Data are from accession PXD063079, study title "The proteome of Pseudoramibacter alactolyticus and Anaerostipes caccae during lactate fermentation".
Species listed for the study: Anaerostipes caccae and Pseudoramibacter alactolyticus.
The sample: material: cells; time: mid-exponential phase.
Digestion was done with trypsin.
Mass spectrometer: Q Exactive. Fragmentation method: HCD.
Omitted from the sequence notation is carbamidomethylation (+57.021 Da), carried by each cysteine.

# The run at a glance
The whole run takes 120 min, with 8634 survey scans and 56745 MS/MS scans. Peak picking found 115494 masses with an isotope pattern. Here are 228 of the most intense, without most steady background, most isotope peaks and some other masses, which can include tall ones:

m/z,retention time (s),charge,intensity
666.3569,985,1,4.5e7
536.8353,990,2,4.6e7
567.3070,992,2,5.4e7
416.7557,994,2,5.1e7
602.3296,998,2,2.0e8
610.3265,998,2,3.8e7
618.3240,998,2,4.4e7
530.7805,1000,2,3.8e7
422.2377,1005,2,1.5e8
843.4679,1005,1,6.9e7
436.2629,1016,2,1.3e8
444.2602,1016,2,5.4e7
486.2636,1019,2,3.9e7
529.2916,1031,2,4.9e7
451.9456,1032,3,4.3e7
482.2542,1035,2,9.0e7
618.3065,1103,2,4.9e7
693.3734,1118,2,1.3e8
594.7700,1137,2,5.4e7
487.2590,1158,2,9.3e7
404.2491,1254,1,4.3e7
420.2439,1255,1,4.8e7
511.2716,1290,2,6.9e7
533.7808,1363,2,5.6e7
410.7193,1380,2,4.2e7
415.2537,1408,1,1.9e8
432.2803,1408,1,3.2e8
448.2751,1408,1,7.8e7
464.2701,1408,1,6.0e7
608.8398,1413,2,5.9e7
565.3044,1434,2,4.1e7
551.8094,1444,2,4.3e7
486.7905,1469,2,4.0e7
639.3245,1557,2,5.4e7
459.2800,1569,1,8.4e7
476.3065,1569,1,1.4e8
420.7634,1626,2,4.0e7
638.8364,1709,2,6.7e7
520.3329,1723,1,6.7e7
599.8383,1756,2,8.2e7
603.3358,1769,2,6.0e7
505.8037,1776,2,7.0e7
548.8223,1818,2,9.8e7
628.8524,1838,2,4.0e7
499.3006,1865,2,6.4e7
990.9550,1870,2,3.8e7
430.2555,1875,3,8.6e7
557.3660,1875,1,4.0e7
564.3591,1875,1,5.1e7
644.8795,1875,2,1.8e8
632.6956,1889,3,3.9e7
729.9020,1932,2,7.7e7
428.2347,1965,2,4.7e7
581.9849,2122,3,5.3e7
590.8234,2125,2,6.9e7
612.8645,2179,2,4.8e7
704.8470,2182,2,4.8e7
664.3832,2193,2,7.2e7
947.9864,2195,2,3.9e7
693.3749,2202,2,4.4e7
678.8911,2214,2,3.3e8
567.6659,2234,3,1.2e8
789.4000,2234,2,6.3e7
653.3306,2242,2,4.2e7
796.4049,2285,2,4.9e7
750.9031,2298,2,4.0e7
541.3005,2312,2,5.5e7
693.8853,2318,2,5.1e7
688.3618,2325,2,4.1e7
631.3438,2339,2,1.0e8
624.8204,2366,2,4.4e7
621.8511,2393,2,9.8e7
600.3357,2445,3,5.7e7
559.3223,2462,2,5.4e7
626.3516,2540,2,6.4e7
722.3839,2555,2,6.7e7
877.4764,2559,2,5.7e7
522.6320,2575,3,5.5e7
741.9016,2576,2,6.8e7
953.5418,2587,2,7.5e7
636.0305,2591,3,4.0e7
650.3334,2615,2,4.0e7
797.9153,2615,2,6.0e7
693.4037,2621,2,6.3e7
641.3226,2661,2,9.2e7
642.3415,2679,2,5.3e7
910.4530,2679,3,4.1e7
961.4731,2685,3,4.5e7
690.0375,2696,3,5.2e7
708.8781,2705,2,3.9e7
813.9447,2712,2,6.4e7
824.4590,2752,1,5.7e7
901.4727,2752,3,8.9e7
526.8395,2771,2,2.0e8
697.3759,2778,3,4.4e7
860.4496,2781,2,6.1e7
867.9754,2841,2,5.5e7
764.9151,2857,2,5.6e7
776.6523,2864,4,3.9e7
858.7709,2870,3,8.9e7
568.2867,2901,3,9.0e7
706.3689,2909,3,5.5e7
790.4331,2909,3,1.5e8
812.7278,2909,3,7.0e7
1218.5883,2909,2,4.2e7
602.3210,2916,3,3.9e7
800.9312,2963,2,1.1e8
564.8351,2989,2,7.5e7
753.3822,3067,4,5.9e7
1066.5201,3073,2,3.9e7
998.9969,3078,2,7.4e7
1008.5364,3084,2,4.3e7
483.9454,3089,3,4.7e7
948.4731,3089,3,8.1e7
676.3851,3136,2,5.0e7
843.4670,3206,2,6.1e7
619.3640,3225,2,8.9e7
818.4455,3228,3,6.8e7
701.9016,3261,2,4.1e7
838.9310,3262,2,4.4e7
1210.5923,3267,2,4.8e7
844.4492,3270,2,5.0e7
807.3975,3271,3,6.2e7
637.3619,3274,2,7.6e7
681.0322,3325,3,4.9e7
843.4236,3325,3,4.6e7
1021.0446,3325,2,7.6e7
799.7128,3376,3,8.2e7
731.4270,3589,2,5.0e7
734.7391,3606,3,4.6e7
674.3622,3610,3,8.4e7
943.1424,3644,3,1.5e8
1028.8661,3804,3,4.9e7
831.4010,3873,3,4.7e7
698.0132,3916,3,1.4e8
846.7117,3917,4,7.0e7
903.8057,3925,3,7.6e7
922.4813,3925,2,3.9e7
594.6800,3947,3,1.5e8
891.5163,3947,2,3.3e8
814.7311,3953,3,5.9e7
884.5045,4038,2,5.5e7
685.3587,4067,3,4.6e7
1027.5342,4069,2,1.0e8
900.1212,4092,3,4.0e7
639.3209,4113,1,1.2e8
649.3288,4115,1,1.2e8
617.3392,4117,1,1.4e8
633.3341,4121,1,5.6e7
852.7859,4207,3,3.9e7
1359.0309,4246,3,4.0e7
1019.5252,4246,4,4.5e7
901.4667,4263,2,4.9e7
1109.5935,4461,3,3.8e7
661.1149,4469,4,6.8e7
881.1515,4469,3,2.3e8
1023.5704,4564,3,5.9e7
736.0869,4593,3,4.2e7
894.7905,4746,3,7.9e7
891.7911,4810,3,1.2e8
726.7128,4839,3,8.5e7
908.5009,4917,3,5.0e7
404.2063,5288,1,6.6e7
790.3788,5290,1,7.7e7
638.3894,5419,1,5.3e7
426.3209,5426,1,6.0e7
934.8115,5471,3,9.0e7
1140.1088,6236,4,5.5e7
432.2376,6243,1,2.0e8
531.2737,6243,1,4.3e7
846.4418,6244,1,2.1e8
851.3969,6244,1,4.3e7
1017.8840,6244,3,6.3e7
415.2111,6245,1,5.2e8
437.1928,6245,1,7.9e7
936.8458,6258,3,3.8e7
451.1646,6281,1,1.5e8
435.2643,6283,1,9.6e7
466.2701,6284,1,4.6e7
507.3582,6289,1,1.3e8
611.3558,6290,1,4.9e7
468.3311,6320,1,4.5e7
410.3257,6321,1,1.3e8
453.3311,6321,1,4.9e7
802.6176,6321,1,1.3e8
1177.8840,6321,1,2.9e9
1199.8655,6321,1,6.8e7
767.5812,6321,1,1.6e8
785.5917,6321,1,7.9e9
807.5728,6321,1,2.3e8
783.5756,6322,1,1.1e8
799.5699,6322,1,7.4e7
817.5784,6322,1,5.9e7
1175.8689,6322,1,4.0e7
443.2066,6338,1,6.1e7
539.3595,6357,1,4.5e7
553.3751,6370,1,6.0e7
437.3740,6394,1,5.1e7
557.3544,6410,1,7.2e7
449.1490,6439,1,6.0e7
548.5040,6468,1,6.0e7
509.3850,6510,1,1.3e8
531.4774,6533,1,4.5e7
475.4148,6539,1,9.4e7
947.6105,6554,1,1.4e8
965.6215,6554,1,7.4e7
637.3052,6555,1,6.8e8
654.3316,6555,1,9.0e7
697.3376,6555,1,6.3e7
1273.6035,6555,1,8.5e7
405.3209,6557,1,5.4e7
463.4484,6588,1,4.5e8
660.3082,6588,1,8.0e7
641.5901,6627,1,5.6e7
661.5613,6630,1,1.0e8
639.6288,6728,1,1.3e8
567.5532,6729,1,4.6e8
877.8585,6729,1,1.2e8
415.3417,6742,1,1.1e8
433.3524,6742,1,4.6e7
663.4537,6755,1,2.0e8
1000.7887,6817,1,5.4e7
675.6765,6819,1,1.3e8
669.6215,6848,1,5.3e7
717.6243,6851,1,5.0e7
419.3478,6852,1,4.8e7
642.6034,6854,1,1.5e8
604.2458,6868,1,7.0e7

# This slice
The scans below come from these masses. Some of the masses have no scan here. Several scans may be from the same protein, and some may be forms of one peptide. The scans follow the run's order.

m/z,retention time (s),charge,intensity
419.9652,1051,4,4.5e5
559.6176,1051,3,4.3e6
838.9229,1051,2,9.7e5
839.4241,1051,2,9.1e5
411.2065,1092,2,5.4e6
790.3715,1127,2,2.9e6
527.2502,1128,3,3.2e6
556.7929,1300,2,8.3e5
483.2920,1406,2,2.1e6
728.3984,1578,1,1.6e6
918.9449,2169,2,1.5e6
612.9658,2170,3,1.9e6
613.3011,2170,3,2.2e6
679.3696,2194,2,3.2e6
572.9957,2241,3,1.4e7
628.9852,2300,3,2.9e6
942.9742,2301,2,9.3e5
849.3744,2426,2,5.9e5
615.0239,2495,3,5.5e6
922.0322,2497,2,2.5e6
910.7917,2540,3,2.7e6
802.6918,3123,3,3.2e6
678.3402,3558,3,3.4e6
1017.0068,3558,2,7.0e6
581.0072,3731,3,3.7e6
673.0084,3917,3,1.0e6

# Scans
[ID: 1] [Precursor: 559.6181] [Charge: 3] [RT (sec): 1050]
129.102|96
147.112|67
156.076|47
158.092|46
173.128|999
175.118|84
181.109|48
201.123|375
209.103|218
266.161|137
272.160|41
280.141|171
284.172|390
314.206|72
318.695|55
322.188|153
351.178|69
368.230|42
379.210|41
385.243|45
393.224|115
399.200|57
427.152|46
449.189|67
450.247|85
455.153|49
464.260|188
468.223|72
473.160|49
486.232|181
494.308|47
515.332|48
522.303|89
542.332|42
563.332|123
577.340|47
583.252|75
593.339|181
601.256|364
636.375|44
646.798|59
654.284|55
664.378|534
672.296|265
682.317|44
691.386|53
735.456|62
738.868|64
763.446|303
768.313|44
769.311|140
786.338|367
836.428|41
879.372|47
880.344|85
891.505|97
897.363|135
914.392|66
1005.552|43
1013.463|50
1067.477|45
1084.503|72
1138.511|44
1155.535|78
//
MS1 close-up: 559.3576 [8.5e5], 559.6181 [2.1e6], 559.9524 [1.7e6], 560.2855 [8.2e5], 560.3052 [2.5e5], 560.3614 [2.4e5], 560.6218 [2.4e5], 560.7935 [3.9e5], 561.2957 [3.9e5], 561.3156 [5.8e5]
Matched peaks: y1 +K = 147.112 | y2 +H = 284.172 | y3 +D = 399.200 | y4 +S = 486.232 | y5 +D = 601.256 | y6 +A = 672.296 | y7 +N = 786.338 | y8 +Q = 914.392 | y9 +V = 1013.463 | y10 +A = 1084.503 | y11 +A = 1155.535 | y12++ +H = 646.798 | y13++ +A = 682.317 | y14++ +L = 738.868 | b2 +SL = 201.123 | b3 +L = 314.206 | b4 +A = 385.243 | b5 +H = 522.303 | b6 +A = 593.339 | b7 +A = 664.378 | b8 +V = 763.446 | b9 +Q = 891.505 | b10 +N = 1005.552 | y1-H2O = 129.102 | y2-H2O = 266.161 | y4-H2O = 468.223 | y5-H2O = 583.252 | y6-H2O = 654.284 | y7-NH3 = 769.311 | y8-NH3 = 897.363 | y8-NH3++ = 449.189 | y10-NH3 = 1067.477 | y11-NH3 = 1138.511 | a2 = 173.128 | a5 = 494.308 | AH-CO internal = 181.109 | AH internal = 209.103 | AHA internal = 280.141 | LAH internal = 322.188 | AHAA internal = 351.178 | HAAV internal = 379.210 | LAHA internal = 393.224 | DSDH internal = 455.153
Top hit: SLLAHAAVQNADSDHK (99%)
Source protein: Oxidoreductase NAD-binding domain protein (HMP0721_1770, E6MID5)

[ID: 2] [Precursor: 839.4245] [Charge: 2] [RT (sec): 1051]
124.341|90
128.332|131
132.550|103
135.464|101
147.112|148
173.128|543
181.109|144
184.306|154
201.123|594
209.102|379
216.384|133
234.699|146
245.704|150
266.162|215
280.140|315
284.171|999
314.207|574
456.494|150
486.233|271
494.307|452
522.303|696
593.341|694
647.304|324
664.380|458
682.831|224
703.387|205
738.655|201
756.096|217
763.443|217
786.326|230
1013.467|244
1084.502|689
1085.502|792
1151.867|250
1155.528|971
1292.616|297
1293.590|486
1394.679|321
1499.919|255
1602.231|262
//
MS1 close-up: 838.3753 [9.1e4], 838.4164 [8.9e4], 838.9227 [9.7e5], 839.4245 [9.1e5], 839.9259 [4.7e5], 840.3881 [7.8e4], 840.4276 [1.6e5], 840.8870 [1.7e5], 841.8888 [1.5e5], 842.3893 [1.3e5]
Matched peaks: y1 +K = 147.112 | y2 +H = 284.171 | y4 +SD = 486.233 | y7 +NAD = 786.326 | y9 +VQ = 1013.467 | y10 +A = 1084.502 | y11 +A = 1155.528 | y12 +H = 1292.616 | b2 +SL = 201.123 | b3 +L = 314.207 | b5 +AH = 522.303 | b6 +A = 593.341 | b7 +A = 664.380 | b8 +V = 763.443 | y2-H2O = 266.162 | a2 = 173.128 | a5 = 494.307 | AH-CO internal = 181.109 | AH internal = 209.102 | AHA internal = 280.140 | y10 isotope = 1085.502
Top hit: SLLAHAAVQNADSDHK with an M+1 precursor (99%)
Source protein: Oxidoreductase NAD-binding domain protein (HMP0721_1770, E6MID5)

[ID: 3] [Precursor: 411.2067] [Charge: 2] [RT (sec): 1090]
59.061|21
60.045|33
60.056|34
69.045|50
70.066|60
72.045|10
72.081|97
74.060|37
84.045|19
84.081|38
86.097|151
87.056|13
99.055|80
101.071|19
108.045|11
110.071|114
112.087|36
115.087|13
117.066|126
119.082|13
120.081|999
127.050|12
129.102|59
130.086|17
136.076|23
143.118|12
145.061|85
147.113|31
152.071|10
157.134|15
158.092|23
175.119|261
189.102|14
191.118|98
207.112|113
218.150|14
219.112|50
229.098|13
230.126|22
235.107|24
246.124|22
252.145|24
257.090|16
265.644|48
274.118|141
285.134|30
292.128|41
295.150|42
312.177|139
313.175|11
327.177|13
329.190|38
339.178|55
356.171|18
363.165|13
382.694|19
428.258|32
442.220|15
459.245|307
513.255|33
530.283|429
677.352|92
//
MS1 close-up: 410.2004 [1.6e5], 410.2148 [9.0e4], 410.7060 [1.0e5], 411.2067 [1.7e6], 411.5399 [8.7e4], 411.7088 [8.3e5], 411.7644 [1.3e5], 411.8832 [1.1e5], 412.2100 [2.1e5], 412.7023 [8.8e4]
Matched peaks: y1 +R = 175.119 | y2 +H = 312.177 | y3 +F = 459.245 | y4 +A = 530.283 | y4++ = 265.644 | y5 +F = 677.352 | y5++ = 339.178 | y6++ +S = 382.694 | b2 +GS = 145.061 | b3 +F = 292.128 | b4 +A = 363.165 | y1-NH3 = 158.092 | y2-NH3 = 295.150 | y3-NH3 = 442.220 | y4-NH3 = 513.255 | b2-H2O = 127.050 | b3-H2O = 274.118 | a2 = 117.066 | FA-CO internal = 191.118 | SF-CO internal = 207.112 | FA internal = 219.112 | SF internal = 235.107 | FH internal = 285.134 | AFH internal = 356.171 | imm(S) = 60.045 | imm(H) = 110.071 | imm(R-NH3) = 112.087 | imm(F) = 120.081
Top hit: GSFAFHR (99%)
Source protein: Oxidoreductase NAD-binding domain protein (HMP0721_1770, E6MID5)

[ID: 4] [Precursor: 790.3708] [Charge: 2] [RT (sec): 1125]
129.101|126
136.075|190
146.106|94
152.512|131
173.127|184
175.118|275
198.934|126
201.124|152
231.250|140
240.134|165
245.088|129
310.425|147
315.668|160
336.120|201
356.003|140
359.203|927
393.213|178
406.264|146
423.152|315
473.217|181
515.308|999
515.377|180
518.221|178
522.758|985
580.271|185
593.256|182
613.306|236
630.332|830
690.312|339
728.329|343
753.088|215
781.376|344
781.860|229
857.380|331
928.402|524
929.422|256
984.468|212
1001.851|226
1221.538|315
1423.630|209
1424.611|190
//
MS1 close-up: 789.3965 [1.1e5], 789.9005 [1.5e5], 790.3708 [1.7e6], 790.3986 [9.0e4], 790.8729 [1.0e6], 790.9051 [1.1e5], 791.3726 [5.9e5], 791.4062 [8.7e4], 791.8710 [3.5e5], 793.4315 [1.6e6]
Matched peaks: y1 +R = 175.118 | y3 +PS = 359.203 | y4 +R = 515.308 | y5 +D = 630.332 | y9++ = 522.758 | y10++ +D = 580.271 | y12++ +GY = 690.312 | b2 +LS = 201.124 | b11 = 1221.538 | y5-NH3 = 613.306 | y6-NH3 = 728.329 | y7-NH3 = 857.380 | y8-NH3 = 928.402 | b3-H2O = 240.134 | b5-H2O = 518.221 | a2 = 173.127 | precursor-NH3++ = 781.860 | GYD internal = 336.120 | SGYD internal = 423.152 | imm(Y) = 136.075
Top hit: LSGYDVAEDDRPSR (99%)
Source protein: Oxidoreductase NAD-binding domain protein (HMP0721_1770, E6MID5)

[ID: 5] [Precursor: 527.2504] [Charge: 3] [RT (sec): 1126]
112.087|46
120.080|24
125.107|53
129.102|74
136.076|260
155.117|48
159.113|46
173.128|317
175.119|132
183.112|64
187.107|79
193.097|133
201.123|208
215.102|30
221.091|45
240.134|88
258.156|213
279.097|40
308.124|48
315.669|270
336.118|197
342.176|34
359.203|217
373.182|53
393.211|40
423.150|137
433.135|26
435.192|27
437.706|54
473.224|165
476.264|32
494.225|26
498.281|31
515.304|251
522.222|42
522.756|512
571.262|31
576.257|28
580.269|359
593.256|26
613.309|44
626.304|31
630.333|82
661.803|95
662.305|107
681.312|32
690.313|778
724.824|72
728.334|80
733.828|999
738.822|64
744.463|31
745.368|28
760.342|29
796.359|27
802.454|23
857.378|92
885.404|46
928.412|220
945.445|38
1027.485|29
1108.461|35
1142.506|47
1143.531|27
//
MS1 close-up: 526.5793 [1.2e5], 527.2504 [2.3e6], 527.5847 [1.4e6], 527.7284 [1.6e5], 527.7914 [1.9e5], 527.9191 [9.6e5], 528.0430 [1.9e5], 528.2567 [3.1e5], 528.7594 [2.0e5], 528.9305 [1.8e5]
Same neutral mass as scan 4, at another charge and at about the same time. Recurring here: that scan's b2, y1, y3, y4, y5, y9++, y10++ and y12++.
Matched peaks: y1 +R = 175.119 | y3 +PS = 359.203 | y4 +R = 515.304 | y4++ = 258.156 | y5 +D = 630.333 | y5++ = 315.669 | y6++ +D = 373.182 | y7++ +E = 437.706 | y8 +A = 945.445 | y8++ = 473.224 | y9++ +V = 522.756 | y10++ +D = 580.269 | y11++ +Y = 661.803 | y12++ +G = 690.313 | y13++ +S = 733.828 | b2 +LS = 201.123 | y3-NH3 = 342.176 | y4-NH3 = 498.281 | y5-NH3 = 613.309 | y6-NH3 = 728.334 | y7-NH3 = 857.378 | y8-NH3 = 928.412 | y9-NH3 = 1027.485 | y10-NH3 = 1142.506 | y10-H2O++ = 571.262 | y12-H2O++ = 681.312 | y13-H2O++ = 724.824 | b2-H2O = 183.112 | b3-H2O = 240.134 | a2 = 173.128 | DV-CO internal = 187.107 | GY-CO internal = 193.097 | DV internal = 215.102 | GY internal = 221.091 | YD internal = 279.097 | SGY internal = 308.124 | GYD internal = 336.118 | SGYD internal = 423.150 | imm(R-NH3) = 112.087 | imm(Y) = 136.076 | y11++ isotope = 662.305
Top hit: LSGYDVAEDDRPSR (99%)
Source protein: Oxidoreductase NAD-binding domain protein (HMP0721_1770, E6MID5)

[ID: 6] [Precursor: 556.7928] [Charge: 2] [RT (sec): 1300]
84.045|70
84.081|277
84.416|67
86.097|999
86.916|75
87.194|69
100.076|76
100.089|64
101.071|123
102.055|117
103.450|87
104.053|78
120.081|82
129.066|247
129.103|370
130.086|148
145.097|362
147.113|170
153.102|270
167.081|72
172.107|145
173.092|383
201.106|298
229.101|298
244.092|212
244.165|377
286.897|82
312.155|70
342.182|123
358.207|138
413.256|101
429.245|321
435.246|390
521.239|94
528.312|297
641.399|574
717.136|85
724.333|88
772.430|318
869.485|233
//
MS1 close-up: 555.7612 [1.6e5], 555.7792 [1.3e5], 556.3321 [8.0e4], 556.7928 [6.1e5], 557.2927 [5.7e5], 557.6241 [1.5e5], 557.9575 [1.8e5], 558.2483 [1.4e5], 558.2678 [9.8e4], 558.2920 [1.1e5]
Matched peaks: y1 +K = 147.113 | y2 +P = 244.165 | y3 +N = 358.207 | y4 +A = 429.245 | y5 +V = 528.312 | y6 +L = 641.399 | y7 +M = 772.430 | y8 +P = 869.485 | y8++ = 435.246 | b2 +AG = 129.066 | b3 +D = 244.092 | y1-H2O = 129.103 | y1-NH3 = 130.086 | a2 = 101.071 | PM-CO internal = 201.106 | PM internal = 229.101 | PML internal = 342.182 | imm(K-NH3) = 84.081 | imm(L/I) = 86.097 | imm(M) = 104.053
Top hit: AGDPMLVANPK (99%)
Source protein: Oxidoreductase NAD-binding domain protein (HMP0721_1770, E6MID5)

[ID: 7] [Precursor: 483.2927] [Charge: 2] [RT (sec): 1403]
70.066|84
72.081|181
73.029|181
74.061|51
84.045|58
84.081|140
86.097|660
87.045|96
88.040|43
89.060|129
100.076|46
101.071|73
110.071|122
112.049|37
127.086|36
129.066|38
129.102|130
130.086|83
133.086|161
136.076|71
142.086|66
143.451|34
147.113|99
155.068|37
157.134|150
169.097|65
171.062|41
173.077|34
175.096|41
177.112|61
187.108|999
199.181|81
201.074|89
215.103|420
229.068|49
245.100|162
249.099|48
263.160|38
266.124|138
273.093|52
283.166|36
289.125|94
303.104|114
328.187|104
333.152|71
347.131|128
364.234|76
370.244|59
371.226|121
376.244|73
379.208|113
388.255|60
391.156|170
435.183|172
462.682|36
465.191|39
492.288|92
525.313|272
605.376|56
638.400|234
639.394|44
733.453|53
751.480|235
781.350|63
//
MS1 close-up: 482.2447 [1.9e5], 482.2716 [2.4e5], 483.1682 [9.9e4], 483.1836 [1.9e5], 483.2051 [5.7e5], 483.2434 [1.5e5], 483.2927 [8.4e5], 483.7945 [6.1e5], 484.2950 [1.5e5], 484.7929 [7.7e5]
Matched peaks: y1 +K = 147.113 | y3 +QL = 388.255 | y4 +H = 525.313 | y4++ = 263.160 | y5 +L = 638.400 | y6 +L = 751.480 | y6++ = 376.244 | b2 +DV = 215.103 | b3 +L = 328.187 | y1-H2O = 129.102 | y1-NH3 = 130.086 | y3-H2O = 370.244 | y3-NH3 = 371.226 | a1 = 88.040 | a2 = 187.108 | HQ internal = 266.124 | LLH internal = 364.234 | LHQ internal = 379.208 | LLHQ internal = 492.288 | imm(V) = 72.081 | imm(Q-NH3) = 84.045 | imm(K-NH3) = 84.081 | imm(L/I) = 86.097 | imm(Q) = 101.071 | imm(H) = 110.071
Top hit: DVLLHQLK (98%)
Source protein: Oxidoreductase NAD-binding domain protein (HMP0721_1770, E6MID5)

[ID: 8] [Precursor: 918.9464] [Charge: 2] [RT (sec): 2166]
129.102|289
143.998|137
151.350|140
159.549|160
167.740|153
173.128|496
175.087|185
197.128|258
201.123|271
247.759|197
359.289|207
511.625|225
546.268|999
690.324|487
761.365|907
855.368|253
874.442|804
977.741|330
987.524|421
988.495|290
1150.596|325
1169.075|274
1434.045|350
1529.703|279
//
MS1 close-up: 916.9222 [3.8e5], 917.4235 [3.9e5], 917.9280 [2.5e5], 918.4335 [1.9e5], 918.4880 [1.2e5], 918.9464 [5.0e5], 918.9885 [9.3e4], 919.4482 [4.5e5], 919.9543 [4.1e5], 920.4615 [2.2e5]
Matched peaks: y5 = 546.268 | y7 +GS = 690.324 | y8 +A = 761.365 | y9 +I = 874.442 | y10 +L = 987.524 | y11 +Y = 1150.596 | b2 +TV = 201.123 | y1-H2O = 129.102 | a2 = 173.128
Top hit: TVGNDAEYLIAGSPGMNK (90%)
Source protein: Oxidoreductase NAD-binding domain protein (HMP0721_1770, E6MID5)

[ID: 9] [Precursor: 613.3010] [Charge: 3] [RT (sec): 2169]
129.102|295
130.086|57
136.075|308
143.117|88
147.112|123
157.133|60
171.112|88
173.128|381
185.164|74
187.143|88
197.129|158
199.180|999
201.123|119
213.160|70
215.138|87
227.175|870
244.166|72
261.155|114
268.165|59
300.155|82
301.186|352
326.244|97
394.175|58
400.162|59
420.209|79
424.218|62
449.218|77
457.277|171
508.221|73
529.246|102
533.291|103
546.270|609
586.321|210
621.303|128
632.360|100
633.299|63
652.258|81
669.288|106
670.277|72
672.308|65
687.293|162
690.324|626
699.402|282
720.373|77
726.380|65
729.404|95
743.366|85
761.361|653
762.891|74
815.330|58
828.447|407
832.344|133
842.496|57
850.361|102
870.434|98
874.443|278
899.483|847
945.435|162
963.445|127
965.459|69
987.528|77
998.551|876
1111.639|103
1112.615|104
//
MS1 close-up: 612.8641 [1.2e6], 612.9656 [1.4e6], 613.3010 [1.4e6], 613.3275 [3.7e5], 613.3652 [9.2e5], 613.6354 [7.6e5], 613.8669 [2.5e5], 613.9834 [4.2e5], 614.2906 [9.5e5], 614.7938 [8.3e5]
Matched peaks: y1 +K = 147.112 | y2 +N = 261.155 | y4 +GM = 449.218 | y5 +P = 546.270 | y6 +S = 633.299 | y7 +G = 690.324 | y8 +A = 761.361 | y9 +I = 874.443 | y10 +L = 987.528 | b2 +TV = 201.123 | b7 = 687.293 | b8 +Y = 850.361 | b9 +L = 963.445 | y1-H2O = 129.102 | y1-NH3 = 130.086 | y5-NH3 = 529.246 | y7-H2O = 672.308 | b7-H2O = 669.288 | b8-H2O = 832.344 | b9-H2O = 945.435 | a2 = 173.128 | PGMN internal = 400.162 | imm(Y) = 136.075
Top hit: TVGNDAEYLIAGSPGMNK with an M+1 precursor (99%)
Source protein: Oxidoreductase NAD-binding domain protein (HMP0721_1770, E6MID5)

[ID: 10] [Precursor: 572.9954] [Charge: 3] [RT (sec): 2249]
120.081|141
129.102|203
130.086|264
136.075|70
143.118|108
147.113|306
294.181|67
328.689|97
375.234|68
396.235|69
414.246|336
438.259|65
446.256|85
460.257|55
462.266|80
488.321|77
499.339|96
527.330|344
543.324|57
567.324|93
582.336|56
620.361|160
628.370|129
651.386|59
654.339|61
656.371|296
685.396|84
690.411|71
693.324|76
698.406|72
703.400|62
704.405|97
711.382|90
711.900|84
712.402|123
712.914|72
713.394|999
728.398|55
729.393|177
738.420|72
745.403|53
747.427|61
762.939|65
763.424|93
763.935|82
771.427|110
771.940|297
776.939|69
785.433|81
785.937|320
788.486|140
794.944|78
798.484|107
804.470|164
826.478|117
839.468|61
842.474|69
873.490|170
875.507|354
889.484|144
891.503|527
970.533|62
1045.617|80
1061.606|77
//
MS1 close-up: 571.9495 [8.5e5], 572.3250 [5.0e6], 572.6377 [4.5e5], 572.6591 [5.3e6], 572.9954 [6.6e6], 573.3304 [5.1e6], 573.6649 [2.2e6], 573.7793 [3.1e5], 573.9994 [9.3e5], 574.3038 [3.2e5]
Matched peaks: no assignments
Top hit: no peptide assigned
Some peaks fit a peptide that may have been co-isolated: KFGGSDTLATSYILSR, charge 3, m/z 572.64; its peaks: y3 = 375.234 | y4 = 488.321 | y5 = 651.386 | b7 = 693.324 | y6 = 738.420 | y7 = 839.468

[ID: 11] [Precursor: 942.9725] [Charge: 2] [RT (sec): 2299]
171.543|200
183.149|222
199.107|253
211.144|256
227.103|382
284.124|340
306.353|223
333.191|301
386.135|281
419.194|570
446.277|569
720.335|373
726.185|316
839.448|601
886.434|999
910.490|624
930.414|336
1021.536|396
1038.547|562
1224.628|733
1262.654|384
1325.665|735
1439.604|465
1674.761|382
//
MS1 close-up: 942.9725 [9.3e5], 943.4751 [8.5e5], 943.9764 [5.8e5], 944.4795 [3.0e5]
Matched peaks: y2 +WK = 333.191 | y3 +L = 446.277 | y7 = 839.448 | y8 +A = 910.490 | y9 +Q = 1038.547 | y10 +W = 1224.628 | y11 +T = 1325.665 | y15++ = 886.434 | b2 +IP = 211.144 | b13++ = 720.335 | y9-NH3 = 1021.536 | a2 = 183.149 | PE-CO internal = 199.107 | PE internal = 227.103 | PEG internal = 284.124
Top hit: IPEGYTWQAGQHALWK (99%)
Source protein: Oxidoreductase NAD-binding domain protein (HMP0721_1770, E6MID5)

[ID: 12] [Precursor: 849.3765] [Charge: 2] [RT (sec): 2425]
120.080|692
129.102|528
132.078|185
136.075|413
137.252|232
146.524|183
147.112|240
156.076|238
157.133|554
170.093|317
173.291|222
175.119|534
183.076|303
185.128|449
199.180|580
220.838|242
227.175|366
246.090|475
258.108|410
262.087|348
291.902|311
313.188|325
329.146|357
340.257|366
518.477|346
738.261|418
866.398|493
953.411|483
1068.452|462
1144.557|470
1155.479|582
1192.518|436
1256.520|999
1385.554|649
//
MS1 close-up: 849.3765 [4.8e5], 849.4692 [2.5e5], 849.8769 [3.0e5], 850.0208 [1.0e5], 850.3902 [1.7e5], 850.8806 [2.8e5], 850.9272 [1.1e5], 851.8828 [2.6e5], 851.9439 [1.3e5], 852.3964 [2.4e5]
Matched peaks: y1 +R = 175.119 | y6 = 866.398 | y7 +S = 953.411 | y8 +D = 1068.452 | y9 +S = 1155.479 | y10 +T = 1256.520 | y11 +E = 1385.554 | b2 +IA = 185.128 | b3 +Q = 313.188 | a2 = 157.133 | QE internal = 258.108 | AQE internal = 329.146 | imm(F) = 120.080 | imm(Y) = 136.075
Top hit: IAQETSDSYSFFM(ox)R (99%)
Source protein: Oxidoreductase NAD-binding domain protein (HMP0721_1770, E6MID5)

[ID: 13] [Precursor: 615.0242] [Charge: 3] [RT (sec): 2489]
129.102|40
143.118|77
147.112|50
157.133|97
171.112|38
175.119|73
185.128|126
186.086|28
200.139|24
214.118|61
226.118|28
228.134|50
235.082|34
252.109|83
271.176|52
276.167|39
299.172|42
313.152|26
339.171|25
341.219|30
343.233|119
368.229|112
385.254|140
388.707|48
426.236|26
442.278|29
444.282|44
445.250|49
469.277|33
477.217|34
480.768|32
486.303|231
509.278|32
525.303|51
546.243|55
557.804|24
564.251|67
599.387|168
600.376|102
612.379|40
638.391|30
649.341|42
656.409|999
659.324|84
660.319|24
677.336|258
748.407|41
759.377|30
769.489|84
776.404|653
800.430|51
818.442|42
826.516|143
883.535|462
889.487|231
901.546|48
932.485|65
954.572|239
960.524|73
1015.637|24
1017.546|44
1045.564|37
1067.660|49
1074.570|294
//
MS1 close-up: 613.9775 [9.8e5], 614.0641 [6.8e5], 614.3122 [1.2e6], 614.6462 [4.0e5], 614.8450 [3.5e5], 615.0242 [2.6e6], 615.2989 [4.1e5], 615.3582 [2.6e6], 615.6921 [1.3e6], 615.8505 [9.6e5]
Matched peaks: y1 +R = 175.119 | y3 +PI = 385.254 | y4 +T = 486.303 | y5 +I = 599.387 | y6 +G = 656.409 | y7 +I = 769.489 | y8 +G = 826.516 | y9 +G = 883.535 | y10 +A = 954.572 | y11 +I = 1067.660 | b2 +NH = 252.109 | b4 +PQ = 477.217 | b5 +S = 564.251 | b6 +L = 677.336 | b6++ = 339.171 | b7 +V = 776.404 | b7++ = 388.707 | b8 +I = 889.487 | b8++ = 445.250 | b9 +A = 960.524 | b9++ = 480.768 | b10 +G = 1017.546 | b10++ = 509.278 | b11 +G = 1074.570 | y2-NH3 = 271.176 | y3-NH3 = 368.229 | y4-NH3 = 469.277 | y6-H2O = 638.391 | b2-NH3 = 235.082 | b5-H2O = 546.243 | b6-H2O = 659.324 | b7-NH3 = 759.377 | a6 = 649.341 | a7 = 748.407 | GI-CO internal = 143.118 | IA-CO internal = 157.133 | GI internal = 171.112 | IA internal = 185.128 | AGG internal = 186.086 | PQ internal = 226.118 | GGI internal = 228.134 | IAGG internal = 299.172 | PQS internal = 313.152 | VIAG internal = 341.219 | PQSL internal = 426.236 | PQSLV internal = 525.303
Top hit: NHPQSLVIAGGIGITPIR (99%)
Source protein: Oxidoreductase NAD-binding domain protein (HMP0721_1770, E6MID5)

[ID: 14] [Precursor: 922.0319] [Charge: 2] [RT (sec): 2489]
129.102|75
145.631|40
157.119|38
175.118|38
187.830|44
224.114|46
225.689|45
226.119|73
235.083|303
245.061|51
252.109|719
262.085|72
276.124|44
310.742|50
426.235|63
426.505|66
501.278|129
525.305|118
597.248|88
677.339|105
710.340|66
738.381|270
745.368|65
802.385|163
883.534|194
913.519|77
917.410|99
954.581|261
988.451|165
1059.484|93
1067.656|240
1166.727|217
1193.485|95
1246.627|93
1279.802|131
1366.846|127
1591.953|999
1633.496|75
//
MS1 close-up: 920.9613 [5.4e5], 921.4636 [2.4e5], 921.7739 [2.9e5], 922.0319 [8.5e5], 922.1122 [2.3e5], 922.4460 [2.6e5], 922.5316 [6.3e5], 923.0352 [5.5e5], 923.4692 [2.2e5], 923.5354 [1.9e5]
Same neutral mass as scan 13, in a different charge state and at about the same time. The peaks in common include scan 13's b2, b6, y1, y9, y10 and y11.
Matched peaks: y1 +R = 175.118 | y9 = 883.534 | y10 +A = 954.581 | y11 +I = 1067.656 | y12 +V = 1166.727 | y13 +L = 1279.802 | y14 +S = 1366.846 | y16 +PQ = 1591.953 | b2 +NH = 252.109 | b6 = 677.339 | b2-NH3 = 235.083 | a2 = 224.114 | precursor-NH3++ = 913.519 | PQ internal = 226.119 | PQSL internal = 426.235 | PQSLV internal = 525.305
Top hit: NHPQSLVIAGGIGITPIR (90%)
Source protein: Oxidoreductase NAD-binding domain protein (HMP0721_1770, E6MID5)

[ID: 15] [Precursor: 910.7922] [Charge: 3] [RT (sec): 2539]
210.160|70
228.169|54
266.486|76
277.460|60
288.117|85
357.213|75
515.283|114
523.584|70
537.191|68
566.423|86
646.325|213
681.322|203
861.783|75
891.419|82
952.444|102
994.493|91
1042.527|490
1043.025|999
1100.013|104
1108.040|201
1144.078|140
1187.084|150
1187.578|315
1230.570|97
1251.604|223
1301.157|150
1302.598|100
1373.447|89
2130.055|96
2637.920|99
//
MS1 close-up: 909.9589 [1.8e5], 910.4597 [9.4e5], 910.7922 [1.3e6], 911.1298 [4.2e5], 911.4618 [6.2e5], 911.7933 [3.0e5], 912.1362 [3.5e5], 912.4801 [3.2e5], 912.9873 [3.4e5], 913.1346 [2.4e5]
Matched peaks: y5 = 681.322 | y7 +RD = 952.444 | y17++ = 1042.527 | y18++ +M = 1108.040 | y20++ +SA = 1187.084 | y21++ +E = 1251.604 | b2 +KV = 228.169 | b3 +E = 357.213 | b5 +SA = 515.283 | b6 +M = 646.325 | b2-H2O = 210.160 | y17++ isotope = 1043.025 | y20++ isotope = 1187.578
Top hit: KVESAMPNLELHLISDRDEFTER with an M+1 precursor (90%)
Source protein: Oxidoreductase NAD-binding domain protein (HMP0721_1770, E6MID5)

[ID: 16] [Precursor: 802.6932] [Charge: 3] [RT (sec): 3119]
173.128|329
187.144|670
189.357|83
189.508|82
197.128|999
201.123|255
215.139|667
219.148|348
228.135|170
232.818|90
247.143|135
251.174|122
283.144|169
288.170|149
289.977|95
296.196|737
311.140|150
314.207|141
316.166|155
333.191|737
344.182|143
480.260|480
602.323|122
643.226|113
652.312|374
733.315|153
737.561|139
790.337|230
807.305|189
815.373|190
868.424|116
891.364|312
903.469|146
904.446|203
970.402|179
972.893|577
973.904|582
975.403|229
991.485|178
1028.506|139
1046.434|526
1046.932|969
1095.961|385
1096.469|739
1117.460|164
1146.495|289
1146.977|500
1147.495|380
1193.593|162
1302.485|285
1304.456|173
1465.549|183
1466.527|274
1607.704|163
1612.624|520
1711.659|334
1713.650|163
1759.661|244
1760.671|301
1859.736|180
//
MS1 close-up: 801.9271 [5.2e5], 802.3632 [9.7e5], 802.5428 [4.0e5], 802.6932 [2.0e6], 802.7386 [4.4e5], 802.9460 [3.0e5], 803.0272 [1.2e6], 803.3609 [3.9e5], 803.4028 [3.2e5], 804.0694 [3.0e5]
Matched peaks: y2 +WK = 333.191 | y3 +F = 480.260 | y5 +GD = 652.312 | y6 +Y = 815.373 | y7 +C = 975.403 | y12++ = 790.337 | y14++ +SD = 891.364 | y15++ +Y = 972.893 | y16++ +F = 1046.434 | y17++ +V = 1095.961 | y18++ +T = 1146.495 | b2 +IT = 215.139 | b3 +V = 314.207 | y2-NH3 = 316.166 | b2-H2O = 197.128 | b3-H2O = 296.196 | a2 = 187.144 | TV-CO internal = 173.128 | TV internal = 201.123 | VF-CO internal = 219.148 | VF internal = 247.143 | FY-CO internal = 283.144 | FY internal = 311.140 | y16++ isotope = 1046.932 | y17++ isotope = 1096.469
Top hit: ITVFYSDDRGEFCYGDFWK with an M+1 precursor (99%)
Source protein: Oxidoreductase NAD-binding domain protein (HMP0721_1770, E6MID5)

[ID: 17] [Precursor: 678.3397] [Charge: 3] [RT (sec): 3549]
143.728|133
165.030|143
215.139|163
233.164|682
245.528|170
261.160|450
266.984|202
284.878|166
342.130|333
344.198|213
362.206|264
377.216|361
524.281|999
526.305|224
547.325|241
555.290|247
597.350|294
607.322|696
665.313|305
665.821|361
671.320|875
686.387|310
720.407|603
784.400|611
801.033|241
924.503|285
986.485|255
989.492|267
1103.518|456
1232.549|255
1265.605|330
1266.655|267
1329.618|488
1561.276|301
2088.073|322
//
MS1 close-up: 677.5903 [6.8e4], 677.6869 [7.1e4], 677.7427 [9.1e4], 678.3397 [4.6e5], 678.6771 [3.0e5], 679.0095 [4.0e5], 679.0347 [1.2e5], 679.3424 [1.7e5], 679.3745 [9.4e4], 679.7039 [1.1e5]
Matched peaks: y3 +TTR = 377.216 | y4 +F = 524.281 | y5 +M(ox) = 671.320 | y6 +L = 784.400 | y9 +DGF = 1103.518 | y10 +E = 1232.549 | y11 +P = 1329.618 | y11++ = 665.313 | b2 +IF = 261.160 | b3 +T = 362.206 | y5-CH4SO = 607.322 | y6-CH4SO = 720.407 | b3-H2O = 344.198 | b7-H2O = 686.387 | a2 = 233.164 | TI internal = 215.139 | PED internal = 342.130
Top hit: IFTIASAPEDGFLM(ox)FTTR (99%)
Source protein: Oxidoreductase NAD-binding domain protein (HMP0721_1770, E6MID5)

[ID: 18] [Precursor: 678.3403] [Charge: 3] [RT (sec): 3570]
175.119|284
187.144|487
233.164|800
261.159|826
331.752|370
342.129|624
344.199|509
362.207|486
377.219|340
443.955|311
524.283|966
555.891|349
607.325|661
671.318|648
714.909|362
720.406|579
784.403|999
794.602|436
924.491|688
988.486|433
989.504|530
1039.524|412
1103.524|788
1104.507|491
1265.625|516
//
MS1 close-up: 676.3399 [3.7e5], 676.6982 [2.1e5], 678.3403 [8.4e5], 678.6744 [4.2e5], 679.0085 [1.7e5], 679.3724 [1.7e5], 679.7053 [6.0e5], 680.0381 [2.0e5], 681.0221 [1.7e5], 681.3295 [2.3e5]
Same precursor as scan 17 and at about the same time. Recurring here: that scan's b2, b3, y3, y4, y5, y6 and y9.
Matched peaks: y1 +R = 175.119 | y3 +TT = 377.219 | y4 +F = 524.283 | y5 +M(ox) = 671.318 | y6 +L = 784.403 | y8 +GF = 988.486 | y9 +D = 1103.524 | b2 +IF = 261.159 | b3 +T = 362.207 | y6-CH4SO = 720.406 | y8-CH4SO = 924.491 | y9-CH4SO = 1039.524 | b3-H2O = 344.199 | a2 = 233.164 | PED internal = 342.129
Top hit: IFTIASAPEDGFLM(ox)FTTR (99%)
Source protein: Oxidoreductase NAD-binding domain protein (HMP0721_1770, E6MID5)

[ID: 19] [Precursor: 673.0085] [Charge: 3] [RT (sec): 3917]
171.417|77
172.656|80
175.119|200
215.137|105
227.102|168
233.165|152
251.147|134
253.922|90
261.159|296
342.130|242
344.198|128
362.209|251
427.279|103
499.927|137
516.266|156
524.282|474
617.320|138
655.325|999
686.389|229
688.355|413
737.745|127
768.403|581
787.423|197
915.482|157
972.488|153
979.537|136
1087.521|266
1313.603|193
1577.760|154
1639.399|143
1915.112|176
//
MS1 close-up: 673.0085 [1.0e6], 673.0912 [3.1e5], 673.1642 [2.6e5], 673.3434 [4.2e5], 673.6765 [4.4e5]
Relative to scan 17, the neutral mass is about 15.99 Da lighter. Shared peaks include scan 17's b2, b3 and y4. Shifted by that mass: scan 17's y5 to 655.325, y6 to 768.403, y9 to 1087.521, y11 to 1313.603.
Matched peaks: y1 +R = 175.119 | y4 +FTT = 524.282 | y5 +M = 655.325 | y6 +L = 768.403 | y7 +F = 915.482 | y8 +G = 972.488 | y9 +D = 1087.521 | y11 +PE = 1313.603 | b2 +IF = 261.159 | b3 +T = 362.209 | b3-H2O = 344.198 | b7-H2O = 686.389 | a2 = 233.165 | TI internal = 215.137 | PE internal = 227.102 | PED internal = 342.130
Top hit: IFTIASAPEDGFLMFTTR (99%)
Source protein: Oxidoreductase NAD-binding domain protein (HMP0721_1770, E6MID5)

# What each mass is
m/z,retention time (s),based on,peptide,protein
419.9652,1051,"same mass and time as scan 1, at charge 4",SLLAHAAVQNADSDHK,Oxidoreductase NAD-binding domain protein (E6MID5)
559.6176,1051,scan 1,SLLAHAAVQNADSDHK,Oxidoreductase NAD-binding domain protein (E6MID5)
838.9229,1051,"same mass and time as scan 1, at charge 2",SLLAHAAVQNADSDHK,Oxidoreductase NAD-binding domain protein (E6MID5)
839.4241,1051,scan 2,SLLAHAAVQNADSDHK with an M+1 precursor,Oxidoreductase NAD-binding domain protein (E6MID5)
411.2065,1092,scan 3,GSFAFHR,Oxidoreductase NAD-binding domain protein (E6MID5)
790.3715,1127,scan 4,LSGYDVAEDDRPSR,Oxidoreductase NAD-binding domain protein (E6MID5)
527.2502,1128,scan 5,LSGYDVAEDDRPSR,Oxidoreductase NAD-binding domain protein (E6MID5)
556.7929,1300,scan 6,AGDPMLVANPK,Oxidoreductase NAD-binding domain protein (E6MID5)
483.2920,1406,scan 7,DVLLHQLK,Oxidoreductase NAD-binding domain protein (E6MID5)
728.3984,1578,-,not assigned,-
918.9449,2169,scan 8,TVGNDAEYLIAGSPGMNK,Oxidoreductase NAD-binding domain protein (E6MID5)
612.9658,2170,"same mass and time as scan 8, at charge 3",TVGNDAEYLIAGSPGMNK,Oxidoreductase NAD-binding domain protein (E6MID5)
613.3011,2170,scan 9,TVGNDAEYLIAGSPGMNK with an M+1 precursor,Oxidoreductase NAD-binding domain protein (E6MID5)
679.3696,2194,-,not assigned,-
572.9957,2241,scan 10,not assigned,-
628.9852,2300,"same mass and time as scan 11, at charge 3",IPEGYTWQAGQHALWK,Oxidoreductase NAD-binding domain protein (E6MID5)
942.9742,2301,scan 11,IPEGYTWQAGQHALWK,Oxidoreductase NAD-binding domain protein (E6MID5)
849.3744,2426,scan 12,IAQETSDSYSFFM(ox)R,Oxidoreductase NAD-binding domain protein (E6MID5)
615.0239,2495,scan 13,NHPQSLVIAGGIGITPIR,Oxidoreductase NAD-binding domain protein (E6MID5)
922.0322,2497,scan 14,NHPQSLVIAGGIGITPIR,Oxidoreductase NAD-binding domain protein (E6MID5)
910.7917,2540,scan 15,KVESAMPNLELHLISDRDEFTER with an M+1 precursor,Oxidoreductase NAD-binding domain protein (E6MID5)
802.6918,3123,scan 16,ITVFYSDDRGEFCYGDFWK with an M+1 precursor,Oxidoreductase NAD-binding domain protein (E6MID5)
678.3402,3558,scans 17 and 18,IFTIASAPEDGFLM(ox)FTTR,Oxidoreductase NAD-binding domain protein (E6MID5)
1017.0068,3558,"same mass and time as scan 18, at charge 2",IFTIASAPEDGFLM(ox)FTTR,Oxidoreductase NAD-binding domain protein (E6MID5)
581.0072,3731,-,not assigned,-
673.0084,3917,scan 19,IFTIASAPEDGFLMFTTR,Oxidoreductase NAD-binding domain protein (E6MID5)

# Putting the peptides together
- Scans 1, 2, 3, 4, 5, 6, 7, 8, 9, 11, 12, 13, 14, 15, 16, 17, 18 and 19: 12 peptides of Oxidoreductase NAD-binding domain protein (HMP0721_1770, E6MID5). These scans cover residues 11-72, 82-183 and 190-207 of its 231 residues.